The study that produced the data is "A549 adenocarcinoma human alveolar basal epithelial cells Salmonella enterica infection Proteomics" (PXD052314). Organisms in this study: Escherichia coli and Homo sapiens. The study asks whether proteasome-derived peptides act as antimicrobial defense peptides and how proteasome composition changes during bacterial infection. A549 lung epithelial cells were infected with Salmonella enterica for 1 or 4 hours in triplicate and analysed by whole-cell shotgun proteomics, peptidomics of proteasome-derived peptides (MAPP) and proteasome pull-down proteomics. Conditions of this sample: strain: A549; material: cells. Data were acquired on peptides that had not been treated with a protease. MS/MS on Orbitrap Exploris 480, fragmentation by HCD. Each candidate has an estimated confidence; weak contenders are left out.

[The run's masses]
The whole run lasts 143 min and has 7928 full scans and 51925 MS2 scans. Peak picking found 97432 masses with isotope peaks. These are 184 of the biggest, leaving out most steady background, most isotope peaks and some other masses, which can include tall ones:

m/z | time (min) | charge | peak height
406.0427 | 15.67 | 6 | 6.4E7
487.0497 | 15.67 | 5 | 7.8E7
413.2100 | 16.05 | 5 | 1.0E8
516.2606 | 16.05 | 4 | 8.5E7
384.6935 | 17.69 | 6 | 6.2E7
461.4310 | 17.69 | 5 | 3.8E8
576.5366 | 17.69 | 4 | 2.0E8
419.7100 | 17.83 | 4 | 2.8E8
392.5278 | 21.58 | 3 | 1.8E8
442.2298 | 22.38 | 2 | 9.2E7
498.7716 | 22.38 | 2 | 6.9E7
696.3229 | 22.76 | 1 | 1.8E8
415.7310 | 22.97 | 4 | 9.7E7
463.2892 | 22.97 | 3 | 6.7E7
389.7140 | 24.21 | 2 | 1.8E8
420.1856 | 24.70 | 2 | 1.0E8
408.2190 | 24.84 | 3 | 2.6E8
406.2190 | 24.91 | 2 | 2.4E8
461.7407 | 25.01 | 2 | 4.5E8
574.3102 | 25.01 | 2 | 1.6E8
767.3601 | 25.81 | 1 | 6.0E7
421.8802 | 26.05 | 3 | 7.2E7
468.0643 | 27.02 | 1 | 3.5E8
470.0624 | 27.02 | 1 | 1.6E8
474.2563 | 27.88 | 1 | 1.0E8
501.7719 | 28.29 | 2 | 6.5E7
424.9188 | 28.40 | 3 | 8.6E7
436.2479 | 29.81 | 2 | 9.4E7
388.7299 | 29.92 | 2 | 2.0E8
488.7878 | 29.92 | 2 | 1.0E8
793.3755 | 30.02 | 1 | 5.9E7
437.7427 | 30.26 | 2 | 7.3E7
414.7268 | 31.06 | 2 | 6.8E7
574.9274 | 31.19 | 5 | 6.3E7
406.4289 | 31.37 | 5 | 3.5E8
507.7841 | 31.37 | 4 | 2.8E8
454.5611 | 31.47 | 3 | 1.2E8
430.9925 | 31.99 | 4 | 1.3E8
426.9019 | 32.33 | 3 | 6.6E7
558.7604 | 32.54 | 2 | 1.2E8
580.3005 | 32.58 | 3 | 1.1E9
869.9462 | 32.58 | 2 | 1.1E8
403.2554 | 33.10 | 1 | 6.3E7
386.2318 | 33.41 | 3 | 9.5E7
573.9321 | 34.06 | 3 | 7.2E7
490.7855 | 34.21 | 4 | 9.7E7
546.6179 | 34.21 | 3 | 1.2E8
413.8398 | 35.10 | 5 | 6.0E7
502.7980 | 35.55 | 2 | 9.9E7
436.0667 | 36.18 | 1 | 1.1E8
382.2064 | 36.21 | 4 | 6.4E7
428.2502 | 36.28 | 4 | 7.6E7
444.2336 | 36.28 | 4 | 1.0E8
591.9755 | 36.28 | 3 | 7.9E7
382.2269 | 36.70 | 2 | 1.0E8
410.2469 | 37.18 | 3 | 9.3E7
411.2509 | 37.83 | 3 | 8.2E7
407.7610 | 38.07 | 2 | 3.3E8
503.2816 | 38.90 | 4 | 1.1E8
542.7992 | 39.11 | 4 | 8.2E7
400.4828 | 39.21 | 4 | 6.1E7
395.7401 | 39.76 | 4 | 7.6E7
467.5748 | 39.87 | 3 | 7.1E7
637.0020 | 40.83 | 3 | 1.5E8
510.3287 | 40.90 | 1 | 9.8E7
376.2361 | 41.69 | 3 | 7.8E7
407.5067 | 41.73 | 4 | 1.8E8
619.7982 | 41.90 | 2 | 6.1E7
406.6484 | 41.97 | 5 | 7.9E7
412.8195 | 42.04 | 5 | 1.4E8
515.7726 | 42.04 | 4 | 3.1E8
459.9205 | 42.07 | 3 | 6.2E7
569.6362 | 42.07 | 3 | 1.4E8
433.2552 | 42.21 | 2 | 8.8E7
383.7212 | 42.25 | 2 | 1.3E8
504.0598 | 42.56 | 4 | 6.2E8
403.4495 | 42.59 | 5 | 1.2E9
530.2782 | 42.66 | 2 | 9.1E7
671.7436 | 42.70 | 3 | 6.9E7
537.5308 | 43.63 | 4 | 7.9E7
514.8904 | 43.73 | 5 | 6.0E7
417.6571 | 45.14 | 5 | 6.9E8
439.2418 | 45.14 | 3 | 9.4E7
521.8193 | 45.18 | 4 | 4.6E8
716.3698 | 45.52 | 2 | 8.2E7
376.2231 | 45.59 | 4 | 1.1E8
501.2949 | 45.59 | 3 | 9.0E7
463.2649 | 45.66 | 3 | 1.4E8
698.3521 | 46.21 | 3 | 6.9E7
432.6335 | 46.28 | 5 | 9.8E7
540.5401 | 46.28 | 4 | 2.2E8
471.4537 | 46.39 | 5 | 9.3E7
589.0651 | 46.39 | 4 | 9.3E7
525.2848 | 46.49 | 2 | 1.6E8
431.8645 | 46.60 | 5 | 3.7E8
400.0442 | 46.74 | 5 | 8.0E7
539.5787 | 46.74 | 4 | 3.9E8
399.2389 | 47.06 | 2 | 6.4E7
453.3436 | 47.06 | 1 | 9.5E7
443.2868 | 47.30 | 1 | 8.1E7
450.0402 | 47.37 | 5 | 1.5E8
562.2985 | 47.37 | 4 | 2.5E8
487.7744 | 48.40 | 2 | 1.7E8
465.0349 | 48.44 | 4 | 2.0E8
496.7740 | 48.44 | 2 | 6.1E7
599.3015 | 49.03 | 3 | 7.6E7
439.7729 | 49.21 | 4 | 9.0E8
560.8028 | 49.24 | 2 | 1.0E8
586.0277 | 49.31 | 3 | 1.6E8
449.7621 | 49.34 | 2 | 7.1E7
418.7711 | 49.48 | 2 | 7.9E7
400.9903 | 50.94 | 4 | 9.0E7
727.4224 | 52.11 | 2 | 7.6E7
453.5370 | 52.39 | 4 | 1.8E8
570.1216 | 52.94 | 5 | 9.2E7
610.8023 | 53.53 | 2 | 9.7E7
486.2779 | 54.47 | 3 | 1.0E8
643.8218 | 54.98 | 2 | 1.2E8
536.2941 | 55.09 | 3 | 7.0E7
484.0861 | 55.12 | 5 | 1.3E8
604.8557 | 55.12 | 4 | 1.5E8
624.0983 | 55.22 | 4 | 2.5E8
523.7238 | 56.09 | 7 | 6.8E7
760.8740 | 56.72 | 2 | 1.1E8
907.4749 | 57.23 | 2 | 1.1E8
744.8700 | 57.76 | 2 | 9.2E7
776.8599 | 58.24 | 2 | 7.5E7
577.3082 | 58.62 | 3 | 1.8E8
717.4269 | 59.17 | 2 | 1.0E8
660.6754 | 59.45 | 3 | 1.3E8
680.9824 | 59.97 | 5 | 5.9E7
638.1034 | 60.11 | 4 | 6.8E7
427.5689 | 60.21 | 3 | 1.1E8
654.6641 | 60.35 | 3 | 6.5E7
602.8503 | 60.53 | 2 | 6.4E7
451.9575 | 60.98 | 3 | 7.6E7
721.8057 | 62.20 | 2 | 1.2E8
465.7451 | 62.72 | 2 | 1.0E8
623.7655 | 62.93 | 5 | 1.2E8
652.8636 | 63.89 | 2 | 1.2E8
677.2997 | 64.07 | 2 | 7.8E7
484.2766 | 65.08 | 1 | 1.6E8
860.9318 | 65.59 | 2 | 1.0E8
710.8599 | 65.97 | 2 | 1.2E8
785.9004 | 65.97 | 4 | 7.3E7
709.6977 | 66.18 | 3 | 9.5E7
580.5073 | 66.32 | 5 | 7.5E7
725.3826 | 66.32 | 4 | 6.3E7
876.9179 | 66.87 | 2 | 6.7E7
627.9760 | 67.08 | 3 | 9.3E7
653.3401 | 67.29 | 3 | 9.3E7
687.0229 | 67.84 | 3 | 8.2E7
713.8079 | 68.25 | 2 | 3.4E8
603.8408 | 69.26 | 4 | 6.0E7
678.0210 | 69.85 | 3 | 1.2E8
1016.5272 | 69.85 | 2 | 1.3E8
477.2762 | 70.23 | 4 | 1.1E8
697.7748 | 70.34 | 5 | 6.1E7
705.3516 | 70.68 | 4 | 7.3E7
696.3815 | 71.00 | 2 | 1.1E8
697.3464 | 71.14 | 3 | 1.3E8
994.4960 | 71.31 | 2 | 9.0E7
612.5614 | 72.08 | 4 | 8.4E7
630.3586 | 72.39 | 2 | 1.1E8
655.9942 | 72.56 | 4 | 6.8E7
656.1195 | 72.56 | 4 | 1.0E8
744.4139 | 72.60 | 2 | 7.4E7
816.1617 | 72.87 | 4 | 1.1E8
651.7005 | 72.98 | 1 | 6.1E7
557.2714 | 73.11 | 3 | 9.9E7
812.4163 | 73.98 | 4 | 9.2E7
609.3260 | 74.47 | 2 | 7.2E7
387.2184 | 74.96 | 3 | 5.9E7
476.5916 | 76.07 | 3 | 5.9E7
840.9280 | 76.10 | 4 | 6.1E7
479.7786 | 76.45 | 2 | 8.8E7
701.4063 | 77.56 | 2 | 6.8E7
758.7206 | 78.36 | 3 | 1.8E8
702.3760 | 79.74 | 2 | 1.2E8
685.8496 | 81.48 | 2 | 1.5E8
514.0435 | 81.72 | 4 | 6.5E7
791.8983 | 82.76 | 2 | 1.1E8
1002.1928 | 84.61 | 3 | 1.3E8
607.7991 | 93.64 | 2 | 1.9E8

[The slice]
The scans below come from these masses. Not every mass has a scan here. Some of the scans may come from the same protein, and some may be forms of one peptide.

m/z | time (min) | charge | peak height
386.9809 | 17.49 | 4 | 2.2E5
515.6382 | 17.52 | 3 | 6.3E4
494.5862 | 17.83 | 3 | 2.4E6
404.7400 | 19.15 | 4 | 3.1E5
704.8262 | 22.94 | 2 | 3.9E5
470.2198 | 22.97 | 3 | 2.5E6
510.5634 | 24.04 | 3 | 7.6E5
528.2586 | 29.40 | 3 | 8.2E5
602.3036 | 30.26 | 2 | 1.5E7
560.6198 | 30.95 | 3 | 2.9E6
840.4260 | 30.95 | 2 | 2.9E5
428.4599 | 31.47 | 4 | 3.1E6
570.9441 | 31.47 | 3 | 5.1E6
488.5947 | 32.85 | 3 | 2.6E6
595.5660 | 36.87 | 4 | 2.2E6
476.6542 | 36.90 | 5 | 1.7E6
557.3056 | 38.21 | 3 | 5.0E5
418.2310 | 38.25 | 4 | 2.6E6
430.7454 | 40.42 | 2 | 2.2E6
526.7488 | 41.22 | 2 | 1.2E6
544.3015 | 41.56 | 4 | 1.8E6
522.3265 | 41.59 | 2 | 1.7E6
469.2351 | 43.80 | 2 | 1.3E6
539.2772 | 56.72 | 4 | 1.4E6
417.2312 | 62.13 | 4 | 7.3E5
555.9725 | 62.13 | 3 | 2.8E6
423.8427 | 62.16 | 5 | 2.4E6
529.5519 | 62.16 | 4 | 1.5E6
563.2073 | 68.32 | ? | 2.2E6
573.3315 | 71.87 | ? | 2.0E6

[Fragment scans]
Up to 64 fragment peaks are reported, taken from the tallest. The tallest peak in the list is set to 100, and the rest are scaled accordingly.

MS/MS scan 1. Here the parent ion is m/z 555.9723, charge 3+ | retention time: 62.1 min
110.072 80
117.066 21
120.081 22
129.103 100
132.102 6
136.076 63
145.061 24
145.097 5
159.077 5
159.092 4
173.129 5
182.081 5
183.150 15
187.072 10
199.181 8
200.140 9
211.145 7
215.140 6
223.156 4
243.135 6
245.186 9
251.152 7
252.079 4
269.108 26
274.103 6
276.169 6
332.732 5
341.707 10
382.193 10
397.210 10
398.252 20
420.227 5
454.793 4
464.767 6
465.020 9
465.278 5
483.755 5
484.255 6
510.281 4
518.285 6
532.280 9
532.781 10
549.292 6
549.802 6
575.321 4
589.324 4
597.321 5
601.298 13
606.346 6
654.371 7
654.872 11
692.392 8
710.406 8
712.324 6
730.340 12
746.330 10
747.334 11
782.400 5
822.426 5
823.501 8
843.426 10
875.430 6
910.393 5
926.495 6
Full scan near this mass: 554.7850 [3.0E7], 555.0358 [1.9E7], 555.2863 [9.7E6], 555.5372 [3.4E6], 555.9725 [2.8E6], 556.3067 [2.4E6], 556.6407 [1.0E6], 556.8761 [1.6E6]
Top hit: MHIKSIILEGFKSY
Assignment confidence: 0.99
Annotated peaks:
ion	m/z
y1	182.081
y3	397.210
y5	601.298
y6	730.340
y7	843.426
b2	269.108
b3	382.193
b4	510.281
b5	597.321
b6	710.406
b7	823.501
y6-H2O	712.324
b6-H2O	692.392
int. GFKS	420.227
immonium H	110.072
immonium F	120.081
immonium Y	136.076

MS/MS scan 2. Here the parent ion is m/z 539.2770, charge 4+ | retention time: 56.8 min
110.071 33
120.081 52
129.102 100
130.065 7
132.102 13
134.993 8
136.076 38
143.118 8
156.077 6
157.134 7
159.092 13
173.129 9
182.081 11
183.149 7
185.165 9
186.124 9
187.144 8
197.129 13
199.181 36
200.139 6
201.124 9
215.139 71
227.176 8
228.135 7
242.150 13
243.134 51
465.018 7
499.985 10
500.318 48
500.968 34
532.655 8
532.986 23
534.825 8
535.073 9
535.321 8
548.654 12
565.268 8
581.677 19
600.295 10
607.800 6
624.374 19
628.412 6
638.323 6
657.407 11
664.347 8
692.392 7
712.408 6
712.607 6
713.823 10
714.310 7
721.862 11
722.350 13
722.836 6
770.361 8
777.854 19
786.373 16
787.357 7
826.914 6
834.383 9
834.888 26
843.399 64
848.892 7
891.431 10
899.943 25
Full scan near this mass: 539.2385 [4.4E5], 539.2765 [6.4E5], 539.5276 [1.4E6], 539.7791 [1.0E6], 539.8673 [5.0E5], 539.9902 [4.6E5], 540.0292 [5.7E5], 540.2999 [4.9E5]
Top hit: LEIINEDIAKRTCEEHQL
Assignment confidence: 0.90
Annotated peaks:
ion	m/z
y1	132.102
y10++	607.800
y11++	664.347
y12++	721.862
y13++	786.373
y14++	843.399
y15++	899.943
y15+++	600.295
b2	243.134
y2-H2O	242.150
y14-H2O++	834.383
y14-NH3++	834.888
y15-NH3++	891.431
a2	215.139
immonium H	110.071

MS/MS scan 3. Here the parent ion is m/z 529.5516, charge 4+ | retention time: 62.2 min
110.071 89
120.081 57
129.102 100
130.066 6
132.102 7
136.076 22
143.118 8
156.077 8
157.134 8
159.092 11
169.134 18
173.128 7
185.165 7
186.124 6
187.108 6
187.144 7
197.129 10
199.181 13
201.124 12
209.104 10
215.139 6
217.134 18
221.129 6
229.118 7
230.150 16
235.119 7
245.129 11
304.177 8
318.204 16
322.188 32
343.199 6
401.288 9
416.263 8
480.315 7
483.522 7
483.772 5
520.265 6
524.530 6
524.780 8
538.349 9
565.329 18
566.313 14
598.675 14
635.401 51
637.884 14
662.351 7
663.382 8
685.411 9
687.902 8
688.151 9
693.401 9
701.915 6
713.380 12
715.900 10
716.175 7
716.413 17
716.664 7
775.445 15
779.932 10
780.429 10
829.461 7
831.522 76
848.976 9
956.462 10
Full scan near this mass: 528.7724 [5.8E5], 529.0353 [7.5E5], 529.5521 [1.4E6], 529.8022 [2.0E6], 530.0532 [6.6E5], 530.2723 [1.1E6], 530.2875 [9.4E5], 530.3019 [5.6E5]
Top hit: LAHPFFQDVTKPVPHLRL
Assignment confidence: 0.99
Annotated peaks:
ion	m/z
y1	132.102
y3	401.288
y4	538.349
y5	635.401
y5++	318.204
y7	831.522
y7++	416.263
y8++	480.315
y11++	637.884
y12++	701.915
y13++	775.445
y14++	848.976
y15+++	598.675
y16++++	483.522
b3	322.188
b5	566.313
b6	713.380
b8	956.462
y12-NH3++	693.401
b3-H2O	304.177
b14-H2O++	780.429
a2	157.134
int. PV-CO	169.134
int. VT-CO	173.128
int. PV	197.129
int. VT	201.124
int. AH	209.104
int. PF-CO	217.134
int. TK	230.150
int. HP	235.119
int. PF	245.129
immonium H	110.071
immonium F	120.081
y16++++ iso1	483.772

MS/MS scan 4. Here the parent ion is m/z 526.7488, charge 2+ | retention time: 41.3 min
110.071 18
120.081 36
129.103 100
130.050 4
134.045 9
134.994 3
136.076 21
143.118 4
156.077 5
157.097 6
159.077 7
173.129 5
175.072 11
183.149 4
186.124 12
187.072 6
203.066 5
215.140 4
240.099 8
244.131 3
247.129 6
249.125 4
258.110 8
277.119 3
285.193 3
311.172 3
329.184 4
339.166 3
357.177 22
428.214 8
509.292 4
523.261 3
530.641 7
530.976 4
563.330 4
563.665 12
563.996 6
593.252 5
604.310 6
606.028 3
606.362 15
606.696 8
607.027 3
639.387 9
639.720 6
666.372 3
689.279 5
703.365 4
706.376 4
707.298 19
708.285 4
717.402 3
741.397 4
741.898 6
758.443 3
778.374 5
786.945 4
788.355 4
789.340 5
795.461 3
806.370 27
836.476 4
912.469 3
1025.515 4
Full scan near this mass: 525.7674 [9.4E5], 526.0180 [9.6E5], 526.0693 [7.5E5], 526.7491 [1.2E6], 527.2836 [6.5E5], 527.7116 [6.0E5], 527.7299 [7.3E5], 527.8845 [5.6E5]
Top hit: DSFDKNVLD
Assignment confidence: 0.98
Annotated peaks:
ion	m/z
y1	134.045
y2	247.129
y6	703.365
b2	203.066
b5	593.252
b6	707.298
b7	806.370
b7-H2O	788.355
b7-NH3	789.340
a2	175.072
a7	778.374
immonium F	120.081

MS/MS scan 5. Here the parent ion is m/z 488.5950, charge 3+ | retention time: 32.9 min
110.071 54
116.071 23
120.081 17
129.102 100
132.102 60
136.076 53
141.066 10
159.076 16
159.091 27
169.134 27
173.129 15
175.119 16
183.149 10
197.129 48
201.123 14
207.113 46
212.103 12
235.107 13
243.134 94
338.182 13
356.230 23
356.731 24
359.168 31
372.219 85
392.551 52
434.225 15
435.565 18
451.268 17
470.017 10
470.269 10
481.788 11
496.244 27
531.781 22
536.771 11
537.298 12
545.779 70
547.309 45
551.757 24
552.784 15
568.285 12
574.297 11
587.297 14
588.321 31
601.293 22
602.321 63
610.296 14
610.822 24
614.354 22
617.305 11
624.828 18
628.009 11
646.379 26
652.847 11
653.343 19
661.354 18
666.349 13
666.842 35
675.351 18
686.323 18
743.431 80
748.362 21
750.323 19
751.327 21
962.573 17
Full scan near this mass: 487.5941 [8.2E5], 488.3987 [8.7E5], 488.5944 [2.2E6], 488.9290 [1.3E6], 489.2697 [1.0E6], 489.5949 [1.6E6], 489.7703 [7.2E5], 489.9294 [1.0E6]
Top hit: RSDSSSKKDVIEL
Assignment confidence: 0.99
Annotated peaks:
ion	m/z
y1	132.102
y5	588.321
y11++	610.822
b3	359.168
b7	748.362
b9++	496.244
b10++	545.779
b11++	602.321
b12++	666.842
y2-H2O	243.134
b10-H2O++	536.771
Looks chimeric with: YAPVISAEK (2+, m/z 489.27): b2 235.107, y4 434.225, y5 547.309, y6 646.379, y7 743.431

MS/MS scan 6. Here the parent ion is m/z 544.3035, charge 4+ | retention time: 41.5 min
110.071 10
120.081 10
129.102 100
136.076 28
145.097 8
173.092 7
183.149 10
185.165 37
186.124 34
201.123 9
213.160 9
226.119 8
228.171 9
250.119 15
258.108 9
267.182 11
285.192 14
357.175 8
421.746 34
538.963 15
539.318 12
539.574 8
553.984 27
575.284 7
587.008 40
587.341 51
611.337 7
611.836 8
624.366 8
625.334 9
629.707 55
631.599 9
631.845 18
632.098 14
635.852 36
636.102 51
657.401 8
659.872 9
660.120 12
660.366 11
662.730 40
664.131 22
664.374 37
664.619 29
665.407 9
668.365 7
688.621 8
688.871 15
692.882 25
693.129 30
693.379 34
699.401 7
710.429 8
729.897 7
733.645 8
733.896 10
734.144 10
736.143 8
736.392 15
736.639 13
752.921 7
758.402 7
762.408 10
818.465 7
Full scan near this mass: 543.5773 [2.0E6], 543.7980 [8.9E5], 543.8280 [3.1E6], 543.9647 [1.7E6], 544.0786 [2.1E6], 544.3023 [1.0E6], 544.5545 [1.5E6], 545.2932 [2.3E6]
Top hit: ATALKDVVKVGAVDADKHHSL
Assignment confidence: 0.60
Annotated peaks:
ion	m/z
y11++	575.284
y13++	688.871
b2	173.092
b7	699.401
y2-H2O	201.123
y14-NH3++	729.897
b3-H2O	226.119
a2	145.097
immonium H	110.071

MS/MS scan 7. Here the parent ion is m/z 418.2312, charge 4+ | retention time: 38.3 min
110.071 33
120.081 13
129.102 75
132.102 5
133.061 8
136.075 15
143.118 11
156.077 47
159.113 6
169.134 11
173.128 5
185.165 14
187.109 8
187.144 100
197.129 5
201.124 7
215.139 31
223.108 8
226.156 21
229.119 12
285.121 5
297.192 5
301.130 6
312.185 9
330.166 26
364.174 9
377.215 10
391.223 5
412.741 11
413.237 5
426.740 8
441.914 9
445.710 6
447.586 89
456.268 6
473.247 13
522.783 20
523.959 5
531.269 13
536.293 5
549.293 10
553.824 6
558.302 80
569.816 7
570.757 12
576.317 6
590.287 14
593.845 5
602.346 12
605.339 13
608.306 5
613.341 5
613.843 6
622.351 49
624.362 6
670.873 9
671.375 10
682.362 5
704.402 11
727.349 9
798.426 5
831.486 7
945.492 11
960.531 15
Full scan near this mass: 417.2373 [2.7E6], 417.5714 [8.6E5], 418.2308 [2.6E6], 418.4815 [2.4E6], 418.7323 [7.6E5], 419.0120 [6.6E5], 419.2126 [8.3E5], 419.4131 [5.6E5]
Top hit: TLDPKAVFQRTKEH
Assignment confidence: 0.99
Annotated peaks:
ion	m/z
y1	156.077
y2	285.121
y6	798.426
y7	945.492
y7++	473.247
y8++	522.783
y9++	558.302
y10++	622.351
y11++	670.873
y11+++	447.586
b2	215.139
b3	330.166
y9-H2O++	549.293
y10-H2O++	613.341
b2-H2O	197.129
b10-H2O++	569.816
a2	187.144
int. LD-CO	201.124
int. PK	226.156
int. LD	229.119
int. PKA	297.192
immonium H	110.071
immonium F	120.081
y10-H2O++ iso1	613.843
y11++ iso1	671.375

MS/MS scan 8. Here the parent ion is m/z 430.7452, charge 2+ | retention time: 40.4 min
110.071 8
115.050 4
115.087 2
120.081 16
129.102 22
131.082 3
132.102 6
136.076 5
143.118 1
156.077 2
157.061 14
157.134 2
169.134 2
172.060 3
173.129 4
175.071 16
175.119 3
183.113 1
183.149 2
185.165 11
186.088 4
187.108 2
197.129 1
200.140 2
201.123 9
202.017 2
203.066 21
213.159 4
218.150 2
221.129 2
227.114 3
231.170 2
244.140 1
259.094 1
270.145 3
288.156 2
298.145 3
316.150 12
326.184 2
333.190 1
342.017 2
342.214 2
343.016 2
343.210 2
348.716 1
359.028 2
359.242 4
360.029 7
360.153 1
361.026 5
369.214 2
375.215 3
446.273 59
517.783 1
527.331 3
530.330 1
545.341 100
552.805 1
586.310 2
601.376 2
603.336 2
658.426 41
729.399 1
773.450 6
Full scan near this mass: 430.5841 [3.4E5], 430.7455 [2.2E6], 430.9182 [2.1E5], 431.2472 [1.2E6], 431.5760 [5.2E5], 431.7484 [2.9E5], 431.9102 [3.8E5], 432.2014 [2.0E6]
Top hit: SDIVSRAL
Assignment confidence: 0.99
Annotated peaks:
ion	m/z
y1	132.102
y3	359.242
y4	446.273
y5	545.341
y6	658.426
y7	773.450
b2	203.066
b3	316.150
y3-NH3	342.214
y5-H2O	527.331
a2	175.071
a3	288.156
int. IV-CO	185.165
int. VS	187.108
int. IV	213.159
int. SR	244.140
int. VSR	343.210

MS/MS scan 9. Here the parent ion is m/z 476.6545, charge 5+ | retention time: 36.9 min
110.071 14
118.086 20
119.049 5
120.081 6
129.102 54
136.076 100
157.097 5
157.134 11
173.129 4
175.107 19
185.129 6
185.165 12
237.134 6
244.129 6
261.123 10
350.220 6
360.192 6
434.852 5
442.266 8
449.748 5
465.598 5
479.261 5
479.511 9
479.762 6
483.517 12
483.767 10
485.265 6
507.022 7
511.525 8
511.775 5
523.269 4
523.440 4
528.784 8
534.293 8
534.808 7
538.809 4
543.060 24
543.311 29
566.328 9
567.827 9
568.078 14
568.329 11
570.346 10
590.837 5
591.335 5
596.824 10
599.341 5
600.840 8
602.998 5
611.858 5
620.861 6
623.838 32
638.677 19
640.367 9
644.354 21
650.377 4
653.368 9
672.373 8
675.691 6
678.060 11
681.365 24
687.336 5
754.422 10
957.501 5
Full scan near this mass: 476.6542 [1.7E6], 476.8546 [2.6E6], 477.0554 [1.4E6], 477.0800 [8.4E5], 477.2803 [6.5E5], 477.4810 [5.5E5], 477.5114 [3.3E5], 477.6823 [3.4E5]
Top hit: KDVVKVGAVDADKHHSLGGQYGV
Assignment confidence: 0.90
Annotated peaks:
ion	m/z
y1	118.086
y2	175.107
b2	244.129
b4	442.266
b19+++	638.677
b20+++	681.365
y2-H2O	157.097
immonium H	110.071
immonium Y	136.076

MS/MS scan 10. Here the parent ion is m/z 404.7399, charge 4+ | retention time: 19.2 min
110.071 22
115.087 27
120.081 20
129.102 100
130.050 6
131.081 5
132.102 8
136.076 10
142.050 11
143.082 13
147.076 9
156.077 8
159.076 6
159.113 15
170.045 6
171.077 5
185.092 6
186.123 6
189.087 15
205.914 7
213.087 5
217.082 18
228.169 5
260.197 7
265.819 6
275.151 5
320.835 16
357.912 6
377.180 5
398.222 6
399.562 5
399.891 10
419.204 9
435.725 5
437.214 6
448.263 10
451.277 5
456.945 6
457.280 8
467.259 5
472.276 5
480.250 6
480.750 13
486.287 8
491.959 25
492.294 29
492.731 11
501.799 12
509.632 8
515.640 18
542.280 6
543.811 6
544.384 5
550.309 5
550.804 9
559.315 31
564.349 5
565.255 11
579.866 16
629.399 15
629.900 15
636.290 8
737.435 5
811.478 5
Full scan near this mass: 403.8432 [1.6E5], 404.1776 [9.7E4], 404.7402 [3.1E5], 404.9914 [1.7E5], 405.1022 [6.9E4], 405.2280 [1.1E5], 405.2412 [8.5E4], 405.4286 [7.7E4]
Top hit: AASEVKEQTKGKVKL
Assignment confidence: 0.99
Annotated peaks:
ion	m/z
y1	132.102
y2	260.197
y5	544.384
y10++	579.866
y11++	629.399
y13++	737.435
y13+++	491.959
y14+++	515.640
b2	143.082
a2	115.087
y13+++ iso1	492.294
y11++ iso1	629.900

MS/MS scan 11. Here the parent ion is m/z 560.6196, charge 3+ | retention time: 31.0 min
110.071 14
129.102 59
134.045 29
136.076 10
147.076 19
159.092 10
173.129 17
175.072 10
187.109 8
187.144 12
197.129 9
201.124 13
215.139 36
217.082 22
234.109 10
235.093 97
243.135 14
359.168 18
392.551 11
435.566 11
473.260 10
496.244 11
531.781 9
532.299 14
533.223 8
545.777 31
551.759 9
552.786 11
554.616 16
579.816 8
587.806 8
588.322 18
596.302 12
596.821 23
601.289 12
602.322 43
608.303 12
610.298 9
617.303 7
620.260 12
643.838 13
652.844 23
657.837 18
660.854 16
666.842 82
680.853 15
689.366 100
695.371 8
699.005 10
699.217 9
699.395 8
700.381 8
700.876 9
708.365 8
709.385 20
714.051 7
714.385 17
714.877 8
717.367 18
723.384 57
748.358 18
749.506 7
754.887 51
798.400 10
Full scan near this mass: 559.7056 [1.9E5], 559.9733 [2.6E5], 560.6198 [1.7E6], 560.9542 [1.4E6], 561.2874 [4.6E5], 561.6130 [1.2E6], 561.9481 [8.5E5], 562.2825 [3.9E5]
Relative to scan 5, this peptide measures about 216.07 Da heavier. The peaks in common include scan 5's b3, b7, b9++, b10++, b11++ and b12++.
Top hit: RSDSSSKKDVIELTD
Assignment confidence: 0.99
Annotated peaks:
ion	m/z
y1	134.045
y2	235.093
y6	689.366
b3	359.168
b6	620.260
b7	748.358
b9++	496.244
b10++	545.777
b11++	602.322
b12++	666.842
b13++	723.384
y2-H2O	217.082
b12-H2O++	657.837
b13-H2O++	714.385
b13-NH3++	714.877
prec-H2O+++	554.616
int. SS-CO	147.076
int. SS	175.072
int. LT-CO	187.144
int. LT-H2O	197.129
int. LT	215.139
int. IE	243.135

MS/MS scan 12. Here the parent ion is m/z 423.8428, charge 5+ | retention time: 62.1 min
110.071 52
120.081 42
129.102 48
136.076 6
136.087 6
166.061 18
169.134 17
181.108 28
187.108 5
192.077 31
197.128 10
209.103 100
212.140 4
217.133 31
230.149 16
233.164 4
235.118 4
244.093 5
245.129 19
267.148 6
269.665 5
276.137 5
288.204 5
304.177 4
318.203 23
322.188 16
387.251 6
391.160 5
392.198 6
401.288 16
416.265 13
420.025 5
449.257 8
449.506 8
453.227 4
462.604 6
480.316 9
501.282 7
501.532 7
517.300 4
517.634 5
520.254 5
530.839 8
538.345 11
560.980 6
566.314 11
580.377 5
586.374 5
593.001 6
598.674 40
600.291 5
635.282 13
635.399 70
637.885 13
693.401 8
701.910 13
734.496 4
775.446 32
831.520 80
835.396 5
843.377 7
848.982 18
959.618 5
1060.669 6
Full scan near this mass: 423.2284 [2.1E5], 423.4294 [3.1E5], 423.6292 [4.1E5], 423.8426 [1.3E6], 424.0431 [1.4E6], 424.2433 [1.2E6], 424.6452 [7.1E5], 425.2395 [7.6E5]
The same neutral mass as scan 3, in a different charge state and at about the same time. Shared peaks include scan 3's y7, y7++, y8++, y11++, y12++, y13++, y14++ and y15+++.
Top hit: LAHPFFQDVTKPVPHLRL
Assignment confidence: 0.99
Annotated peaks:
ion	m/z
y2	288.204
y3	401.288
y4	538.345
y5	635.399
y5++	318.203
y7	831.520
y7++	416.265
y8	959.618
y8++	480.316
y9	1060.669
y9++	530.839
y10++	580.377
y10+++	387.251
y11++	637.885
y12++	701.910
y13++	775.446
y13+++	517.300
y14++	848.982
y15+++	598.674
b3	322.188
b5	566.314
y12-NH3++	693.401
b3-H2O	304.177
int. PV-CO	169.134
int. AH-CO	181.108
int. PV	197.128
int. AH	209.103
int. TK-H2O	212.140
int. PF-CO	217.133
int. TK	230.149
int. HP	235.118
int. QD	244.093
int. PF	245.129
int. FQ	276.137
int. FQD	391.160
int. PFF	392.198
int. AHPF	453.227
int. PFFQ	520.254
int. PFFQD	635.282
immonium H	110.071
immonium F	120.081
y13+++ iso1	517.634

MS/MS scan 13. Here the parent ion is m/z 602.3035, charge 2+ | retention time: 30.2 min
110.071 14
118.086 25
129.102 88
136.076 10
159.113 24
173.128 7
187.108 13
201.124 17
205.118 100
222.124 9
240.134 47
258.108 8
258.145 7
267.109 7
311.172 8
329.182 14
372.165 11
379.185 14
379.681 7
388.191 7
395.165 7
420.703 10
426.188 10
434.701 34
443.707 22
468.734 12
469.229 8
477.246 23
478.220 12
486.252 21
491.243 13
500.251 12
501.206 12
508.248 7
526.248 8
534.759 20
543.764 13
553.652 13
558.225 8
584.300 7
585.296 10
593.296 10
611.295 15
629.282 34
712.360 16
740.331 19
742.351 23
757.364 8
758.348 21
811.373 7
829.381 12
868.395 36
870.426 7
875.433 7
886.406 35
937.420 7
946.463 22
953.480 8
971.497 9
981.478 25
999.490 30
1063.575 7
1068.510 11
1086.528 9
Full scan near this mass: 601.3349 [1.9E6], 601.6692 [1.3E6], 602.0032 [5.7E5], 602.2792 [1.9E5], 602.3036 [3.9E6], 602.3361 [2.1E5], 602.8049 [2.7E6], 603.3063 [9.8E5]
Top hit: no peptide assigned

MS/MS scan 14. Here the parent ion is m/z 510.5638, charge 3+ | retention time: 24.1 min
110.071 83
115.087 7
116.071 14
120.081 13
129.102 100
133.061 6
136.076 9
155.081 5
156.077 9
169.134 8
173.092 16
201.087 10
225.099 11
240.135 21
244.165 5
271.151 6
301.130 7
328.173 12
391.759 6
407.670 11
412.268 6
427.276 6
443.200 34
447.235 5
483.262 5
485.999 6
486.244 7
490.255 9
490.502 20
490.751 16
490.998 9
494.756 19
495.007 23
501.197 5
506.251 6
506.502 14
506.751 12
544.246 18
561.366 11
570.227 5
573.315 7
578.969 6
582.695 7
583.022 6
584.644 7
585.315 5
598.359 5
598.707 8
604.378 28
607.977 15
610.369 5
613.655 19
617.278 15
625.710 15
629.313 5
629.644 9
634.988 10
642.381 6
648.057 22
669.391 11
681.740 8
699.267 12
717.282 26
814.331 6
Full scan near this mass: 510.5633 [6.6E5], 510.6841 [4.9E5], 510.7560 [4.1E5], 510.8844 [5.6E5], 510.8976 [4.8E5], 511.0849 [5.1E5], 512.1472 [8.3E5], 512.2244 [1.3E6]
Top hit: AEYHSEPVEDEKP
Assignment confidence: 0.99
Annotated peaks:
ion	m/z
y1	116.071
y2	244.165
y5	617.278
b2	201.087
b6	717.282
b7	814.331
b7++	407.670
b5-H2O	570.227
b6-H2O	699.267
a2	173.092
immonium H	110.071
immonium Y	136.076

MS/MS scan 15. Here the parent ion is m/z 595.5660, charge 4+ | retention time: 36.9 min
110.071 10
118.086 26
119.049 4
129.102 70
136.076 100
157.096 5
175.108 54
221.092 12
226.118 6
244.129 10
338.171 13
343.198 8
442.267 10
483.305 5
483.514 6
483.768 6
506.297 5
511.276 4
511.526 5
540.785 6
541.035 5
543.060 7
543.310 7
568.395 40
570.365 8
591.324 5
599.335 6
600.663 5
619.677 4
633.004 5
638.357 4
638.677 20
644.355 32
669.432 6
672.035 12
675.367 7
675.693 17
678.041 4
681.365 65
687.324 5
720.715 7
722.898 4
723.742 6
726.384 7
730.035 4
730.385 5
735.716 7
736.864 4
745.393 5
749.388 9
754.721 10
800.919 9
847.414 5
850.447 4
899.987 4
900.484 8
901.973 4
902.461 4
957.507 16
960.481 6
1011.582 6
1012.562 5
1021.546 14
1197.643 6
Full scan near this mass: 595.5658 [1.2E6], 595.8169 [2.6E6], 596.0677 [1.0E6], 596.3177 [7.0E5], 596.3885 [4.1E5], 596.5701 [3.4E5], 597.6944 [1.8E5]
The same neutral mass as scan 9, in a different charge state and at about the same time. Recurring here: that scan's b2, b4, b19+++, b20+++, y1 and y2.
Top hit: KDVVKVGAVDADKHHSLGGQYGV
Assignment confidence: 0.99
Annotated peaks:
ion	m/z
y1	118.086
y2	175.108
y3	338.171
b2	244.129
b3	343.198
b4	442.267
b5	570.365
b6	669.432
b10	1011.582
b10++	506.297
b12	1197.643
b12++	599.335
b17++	900.484
b17+++	600.663
b18+++	619.677
b19++	957.507
b19+++	638.677
b20++	1021.546
b20+++	681.365
b21+++	735.716
b22+++	754.721
y2-H2O	157.096
y17-NH3++	847.414
y19-H2O++	960.481
b2-H2O	226.118
b14-H2O++	722.898
int. YG	221.092
immonium H	110.071
immonium Y	136.076

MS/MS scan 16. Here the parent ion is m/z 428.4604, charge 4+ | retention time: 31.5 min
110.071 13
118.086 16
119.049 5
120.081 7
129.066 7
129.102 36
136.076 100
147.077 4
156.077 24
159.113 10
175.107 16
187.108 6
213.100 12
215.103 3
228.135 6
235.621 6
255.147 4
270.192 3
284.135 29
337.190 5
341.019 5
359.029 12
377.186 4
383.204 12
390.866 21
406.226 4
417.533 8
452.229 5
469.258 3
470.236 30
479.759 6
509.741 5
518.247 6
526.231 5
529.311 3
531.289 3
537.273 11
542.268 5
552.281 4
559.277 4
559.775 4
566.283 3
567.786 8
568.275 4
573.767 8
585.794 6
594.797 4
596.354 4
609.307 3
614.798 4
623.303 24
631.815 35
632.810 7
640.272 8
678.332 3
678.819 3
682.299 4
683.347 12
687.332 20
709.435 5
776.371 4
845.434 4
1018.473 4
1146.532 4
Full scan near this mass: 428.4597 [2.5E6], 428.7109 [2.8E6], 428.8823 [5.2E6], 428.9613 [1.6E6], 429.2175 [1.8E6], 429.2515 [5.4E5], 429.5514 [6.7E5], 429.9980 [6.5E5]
Relative to scan 15, the neutral mass is about 668.42 Da lighter. Recurring here: that scan's y1 and y2. Moved by the same mass, divided by the ion's charge: that scan's b17++ to 566.283 (b11++ here), b19++ to 623.303 (b13++ here), b20++ to 687.332 (b14++ here).
Top hit: GAVDADKHHSLGGQYGV
Assignment confidence: 0.99
Annotated peaks:
ion	m/z
y1	118.086
y2	175.107
b2	129.066
b3	228.135
b10	1018.473
b10++	509.741
b11++	566.283
b12++	594.797
b13++	623.303
b14++	687.332
b8-H2O	776.371
b14-H2O++	678.332
b14-NH3++	678.819
int. ADKH	452.229
int. DKHH	518.247
immonium H	110.071
immonium Y	136.076
Looks chimeric with: NPDFKGGVSVAGH (3+, m/z 428.88): y1 156.077, y2 213.100, y3 284.135, y4 383.204, y5 470.236, y8 683.347

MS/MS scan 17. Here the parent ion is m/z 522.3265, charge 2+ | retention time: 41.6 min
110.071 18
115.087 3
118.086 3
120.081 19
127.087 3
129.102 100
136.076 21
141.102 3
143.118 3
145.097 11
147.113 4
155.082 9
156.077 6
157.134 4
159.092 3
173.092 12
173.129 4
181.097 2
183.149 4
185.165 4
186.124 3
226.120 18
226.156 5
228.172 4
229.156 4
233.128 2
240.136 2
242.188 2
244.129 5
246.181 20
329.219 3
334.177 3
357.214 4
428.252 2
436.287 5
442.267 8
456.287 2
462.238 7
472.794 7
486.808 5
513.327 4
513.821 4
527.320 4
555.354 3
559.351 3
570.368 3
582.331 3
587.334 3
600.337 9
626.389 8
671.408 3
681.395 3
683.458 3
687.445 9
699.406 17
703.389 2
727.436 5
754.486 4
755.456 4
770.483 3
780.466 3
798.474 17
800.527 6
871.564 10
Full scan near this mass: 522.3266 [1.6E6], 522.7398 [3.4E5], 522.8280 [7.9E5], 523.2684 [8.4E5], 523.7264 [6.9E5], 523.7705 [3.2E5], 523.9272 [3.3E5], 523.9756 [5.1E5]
Top hit: ATALKDVVKV
Assignment confidence: 0.99
Annotated peaks:
ion	m/z
y1	118.086
y2	246.181
y5	559.351
y6	687.445
y7	800.527
y8	871.564
y8++	436.287
y9++	486.808
b2	173.092
b3	244.129
b4	357.214
b6	600.337
b7	699.406
b8	798.474
y2-H2O	228.172
y2-NH3	229.156
b2-H2O	155.082
b3-H2O	226.120
b6-H2O	582.331
b7-H2O	681.395
b8-H2O	780.466
a2	145.097
a4	329.219
a7	671.408
a8	770.483
prec-H2O++	513.327
int. ALKD	428.252
int. KDVV	442.267

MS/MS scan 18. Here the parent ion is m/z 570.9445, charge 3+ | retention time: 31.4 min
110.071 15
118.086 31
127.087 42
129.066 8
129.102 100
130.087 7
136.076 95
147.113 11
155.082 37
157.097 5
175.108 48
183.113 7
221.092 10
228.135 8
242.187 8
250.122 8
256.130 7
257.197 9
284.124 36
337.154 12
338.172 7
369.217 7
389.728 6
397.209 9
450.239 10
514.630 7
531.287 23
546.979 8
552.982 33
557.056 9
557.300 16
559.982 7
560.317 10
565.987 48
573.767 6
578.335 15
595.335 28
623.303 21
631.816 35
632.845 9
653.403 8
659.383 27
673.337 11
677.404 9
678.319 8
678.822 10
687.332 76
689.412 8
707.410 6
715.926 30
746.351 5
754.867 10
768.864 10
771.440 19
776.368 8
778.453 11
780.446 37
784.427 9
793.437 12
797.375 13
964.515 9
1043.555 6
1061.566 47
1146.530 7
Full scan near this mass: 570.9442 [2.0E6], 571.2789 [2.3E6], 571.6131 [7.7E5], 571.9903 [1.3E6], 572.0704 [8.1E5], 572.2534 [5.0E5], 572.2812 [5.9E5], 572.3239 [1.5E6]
Same neutral mass as scan 16, in a different charge state and at about the same time. Shared peaks include that scan's b2, b3, b13++, b14++, y1 and y2.
Top hit: GAVDADKHHSLGGQYGV
Assignment confidence: 0.90
Annotated peaks:
ion	m/z
y1	118.086
y2	175.108
y3	338.172
b2	129.066
b3	228.135
b13++	623.303
b14++	687.332
b15++	768.864
b16++	797.375
y2-H2O	157.097
b8-H2O	776.368
b14-NH3++	678.822
immonium H	110.071
immonium Y	136.076

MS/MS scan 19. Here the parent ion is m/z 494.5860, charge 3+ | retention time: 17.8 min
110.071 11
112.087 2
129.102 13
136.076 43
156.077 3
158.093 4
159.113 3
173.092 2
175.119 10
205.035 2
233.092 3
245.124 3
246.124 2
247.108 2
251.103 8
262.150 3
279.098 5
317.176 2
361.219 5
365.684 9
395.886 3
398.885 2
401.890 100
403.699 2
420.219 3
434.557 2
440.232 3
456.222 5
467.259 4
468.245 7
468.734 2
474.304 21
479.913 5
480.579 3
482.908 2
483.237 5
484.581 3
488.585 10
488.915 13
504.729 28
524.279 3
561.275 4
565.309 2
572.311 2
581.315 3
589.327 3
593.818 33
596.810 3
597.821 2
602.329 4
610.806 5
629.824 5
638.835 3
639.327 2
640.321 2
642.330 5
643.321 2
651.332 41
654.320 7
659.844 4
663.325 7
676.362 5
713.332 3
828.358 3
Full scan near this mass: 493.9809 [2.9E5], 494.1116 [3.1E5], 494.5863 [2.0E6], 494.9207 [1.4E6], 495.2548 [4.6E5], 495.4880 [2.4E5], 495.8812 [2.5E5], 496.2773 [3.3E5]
Top hit: YDGGRTRSDIVSR
Assignment confidence: 0.99
Annotated peaks:
ion	m/z
y1	175.119
y2	262.150
y3	361.219
y4	474.304
y5	589.327
y6	676.362
y8++	467.259
y11++	602.329
y11+++	401.890
y12++	659.844
y12+++	440.232
b2	279.098
b7++	403.699
b9++	504.729
b10++	561.275
b11++	610.806
b12++	654.320
y1-NH3	158.093
y2-NH3	245.124
y10-NH3++	565.309
y11-NH3++	593.818
y12-NH3++	651.332
a2	251.103
prec-H2O+++	488.585
prec-NH3+++	488.915
immonium R-NH3	112.087
immonium Y	136.076

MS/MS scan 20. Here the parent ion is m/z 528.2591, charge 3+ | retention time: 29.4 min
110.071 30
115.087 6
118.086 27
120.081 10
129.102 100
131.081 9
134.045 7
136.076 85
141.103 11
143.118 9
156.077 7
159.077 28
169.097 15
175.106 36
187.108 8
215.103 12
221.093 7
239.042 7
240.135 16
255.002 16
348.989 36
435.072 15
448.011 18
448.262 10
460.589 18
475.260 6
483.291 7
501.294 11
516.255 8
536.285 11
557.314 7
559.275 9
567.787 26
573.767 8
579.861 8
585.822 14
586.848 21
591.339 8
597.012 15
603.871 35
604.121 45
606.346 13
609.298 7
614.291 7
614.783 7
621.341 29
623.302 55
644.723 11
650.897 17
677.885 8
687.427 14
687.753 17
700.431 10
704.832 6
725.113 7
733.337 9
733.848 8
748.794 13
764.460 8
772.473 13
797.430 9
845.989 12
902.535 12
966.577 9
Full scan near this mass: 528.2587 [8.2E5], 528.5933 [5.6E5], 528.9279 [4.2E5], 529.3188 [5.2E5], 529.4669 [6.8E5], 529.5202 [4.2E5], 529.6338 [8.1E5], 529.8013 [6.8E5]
Against scan 18, the neutral mass is about 128.06 Da lighter. Shared peaks include scan 18's y1 and y2. Moved by the same mass, divided by the ion's charge: that scan's b13++ to 559.275 (b11++ here), b14++ to 623.302 (b12++ here), b15++ to 704.832 (b13++ here), b16++ to 733.337 (b14++ here).
Top hit: VDADKHHSLGGQYGV
Assignment confidence: 0.90
Annotated peaks:
ion	m/z
y1	118.086
y2	175.106
b2	215.103
b11++	559.275
b12++	623.302
b13++	704.832
b14++	733.337
y14-NH3++	733.848
b12-H2O++	614.291
b12-NH3++	614.783
a2	187.108
immonium H	110.071
immonium Y	136.076

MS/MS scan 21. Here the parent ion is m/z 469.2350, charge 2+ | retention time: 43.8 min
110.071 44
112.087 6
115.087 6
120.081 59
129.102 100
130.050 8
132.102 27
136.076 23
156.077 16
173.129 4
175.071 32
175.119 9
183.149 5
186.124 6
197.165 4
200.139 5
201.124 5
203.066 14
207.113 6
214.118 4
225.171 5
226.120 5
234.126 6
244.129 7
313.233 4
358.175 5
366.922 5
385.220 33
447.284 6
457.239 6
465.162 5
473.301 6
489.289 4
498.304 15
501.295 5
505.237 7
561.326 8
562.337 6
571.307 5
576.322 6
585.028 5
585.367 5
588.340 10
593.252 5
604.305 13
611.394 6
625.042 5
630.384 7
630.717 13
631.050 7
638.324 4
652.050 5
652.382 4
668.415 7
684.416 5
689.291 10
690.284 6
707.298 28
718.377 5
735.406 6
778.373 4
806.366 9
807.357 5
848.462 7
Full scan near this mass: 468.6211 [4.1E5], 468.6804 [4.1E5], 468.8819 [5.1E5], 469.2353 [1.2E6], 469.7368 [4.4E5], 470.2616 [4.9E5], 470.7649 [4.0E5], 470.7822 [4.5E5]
Relative to scan 4, the neutral mass is about 115.03 Da lighter. The peaks in common include scan 4's b2, b5, b6 and b7. Moved by the same mass: scan 4's y2 to 132.102 (y1 here), y6 to 588.340 (y5 here).
Top hit: DSFDKNVL
Assignment confidence: 0.99
Annotated peaks:
ion	m/z
y1	132.102
y4	473.301
y5	588.340
y6	735.406
b2	203.066
b4	465.162
b5	593.252
b6	707.298
b7	806.366
y5-NH3	571.307
y6-NH3	718.377
b6-H2O	689.291
b6-NH3	690.284
a2	175.071
a7	778.373
int. DKNV	457.239
int. FDKN	505.237
immonium F	120.081

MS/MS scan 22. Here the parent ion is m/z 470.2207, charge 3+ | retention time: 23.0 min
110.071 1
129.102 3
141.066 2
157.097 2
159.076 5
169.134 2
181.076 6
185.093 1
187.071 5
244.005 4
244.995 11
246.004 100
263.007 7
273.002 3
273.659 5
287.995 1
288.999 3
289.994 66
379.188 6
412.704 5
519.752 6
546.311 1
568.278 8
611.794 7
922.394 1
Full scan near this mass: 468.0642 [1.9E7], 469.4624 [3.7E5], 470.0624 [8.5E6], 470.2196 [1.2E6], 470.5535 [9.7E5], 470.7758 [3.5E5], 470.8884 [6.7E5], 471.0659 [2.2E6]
Top hit: GESPVDYDGGRTR
Assignment confidence: 0.90
Annotated peaks:
ion	m/z
y5	546.311
y5++	273.659
y7++	412.704
y9++	519.752
y10++	568.278
y10+++	379.188
y11++	611.794
b2	187.071
y8-NH3	922.394
a2	159.076

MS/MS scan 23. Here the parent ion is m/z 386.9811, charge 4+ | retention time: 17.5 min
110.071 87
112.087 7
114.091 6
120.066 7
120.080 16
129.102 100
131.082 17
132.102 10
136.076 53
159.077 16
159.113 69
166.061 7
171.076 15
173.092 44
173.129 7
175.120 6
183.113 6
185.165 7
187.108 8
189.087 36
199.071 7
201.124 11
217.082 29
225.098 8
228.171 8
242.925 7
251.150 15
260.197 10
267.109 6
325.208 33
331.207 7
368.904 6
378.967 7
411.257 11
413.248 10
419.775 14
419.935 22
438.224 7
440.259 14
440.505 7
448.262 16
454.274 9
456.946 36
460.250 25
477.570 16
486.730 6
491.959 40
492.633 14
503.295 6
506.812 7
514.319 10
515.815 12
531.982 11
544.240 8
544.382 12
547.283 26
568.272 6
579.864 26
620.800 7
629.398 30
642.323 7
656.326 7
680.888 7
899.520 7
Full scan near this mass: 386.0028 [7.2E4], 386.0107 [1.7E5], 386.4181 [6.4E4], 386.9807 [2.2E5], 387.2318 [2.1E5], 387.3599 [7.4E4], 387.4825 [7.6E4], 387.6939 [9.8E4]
Compared with scan 10, the neutral mass is about 71.04 Da lighter. The peaks in common include scan 10's y1, y2, y5, y10++, y11++ and y13+++.
Top hit: ASEVKEQTKGKVKL
Assignment confidence: 0.99
Annotated peaks:
ion	m/z
y1	132.102
y2	260.197
y5	544.382
y9++	515.815
y10++	579.864
y11++	629.398
y11+++	419.935
y13+++	491.959
b2	159.077
y1-H2O	114.091
y9-H2O++	506.812
a2	131.082

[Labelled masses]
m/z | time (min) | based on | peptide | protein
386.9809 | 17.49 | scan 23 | ASEVKEQTKGKVKL | PDIA6
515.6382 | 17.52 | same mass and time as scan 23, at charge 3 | ASEVKEQTKGKVKL | PDIA6
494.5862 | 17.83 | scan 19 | YDGGRTRSDIVSR | PDIA6
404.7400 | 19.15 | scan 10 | AASEVKEQTKGKVKL | PDIA6
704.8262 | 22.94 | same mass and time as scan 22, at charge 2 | GESPVDYDGGRTR | PDIA6
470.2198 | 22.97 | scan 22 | GESPVDYDGGRTR | PDIA6
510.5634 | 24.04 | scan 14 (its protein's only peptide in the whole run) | AEYHSEPVEDEKP | DDX6 (rests on one peptide)
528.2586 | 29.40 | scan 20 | VDADKHHSLGGQYGV | PDIA6
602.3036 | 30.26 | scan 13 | not assigned | -
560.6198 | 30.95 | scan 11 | RSDSSSKKDVIELTD | PDIA6
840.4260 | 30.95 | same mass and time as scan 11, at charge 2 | RSDSSSKKDVIELTD | PDIA6
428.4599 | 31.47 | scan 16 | GAVDADKHHSLGGQYGV | PDIA6
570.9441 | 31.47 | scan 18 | GAVDADKHHSLGGQYGV | PDIA6
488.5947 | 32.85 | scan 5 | RSDSSSKKDVIEL | PDIA6
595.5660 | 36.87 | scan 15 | KDVVKVGAVDADKHHSLGGQYGV | PDIA6
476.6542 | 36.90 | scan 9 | KDVVKVGAVDADKHHSLGGQYGV | PDIA6
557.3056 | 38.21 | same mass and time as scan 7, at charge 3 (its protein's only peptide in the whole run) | TLDPKAVFQRTKEH | METTL14 (rests on one peptide)
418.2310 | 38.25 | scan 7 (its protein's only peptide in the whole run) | TLDPKAVFQRTKEH | METTL14 (rests on one peptide)
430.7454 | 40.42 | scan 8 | SDIVSRAL | PDIA6
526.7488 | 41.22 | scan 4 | DSFDKNVLD | PDIA6
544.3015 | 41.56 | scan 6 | ATALKDVVKVGAVDADKHHSL (uncertain) | PDIA6, if the peptide is right
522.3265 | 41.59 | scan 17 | ATALKDVVKV | PDIA6
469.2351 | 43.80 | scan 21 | DSFDKNVL | PDIA6
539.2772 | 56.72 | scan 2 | LEIINEDIAKRTCEEHQL | PDIA6
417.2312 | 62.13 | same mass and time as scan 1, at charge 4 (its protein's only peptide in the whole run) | MHIKSIILEGFKSY | SMC2 (rests on one peptide)
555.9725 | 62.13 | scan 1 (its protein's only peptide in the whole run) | MHIKSIILEGFKSY | SMC2 (rests on one peptide)
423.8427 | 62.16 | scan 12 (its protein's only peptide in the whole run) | LAHPFFQDVTKPVPHLRL | CDK2 (rests on one peptide)
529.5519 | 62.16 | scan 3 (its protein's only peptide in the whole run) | LAHPFFQDVTKPVPHLRL | CDK2 (rests on one peptide)
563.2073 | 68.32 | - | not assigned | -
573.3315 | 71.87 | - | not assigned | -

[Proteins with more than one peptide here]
- Scans 2, 4, 5, 8, 9, 10, 11, 15, 16, 17, 18, 19, 20, 21, 22 and 23: 14 peptides of Protein disulfide-isomerase A6 (PDIA6, Q15084). These scans cover residues 69-95, 153-176, 203-217, 246-266 and 279-296 of its 440 residues. Scan 6 may belong here too.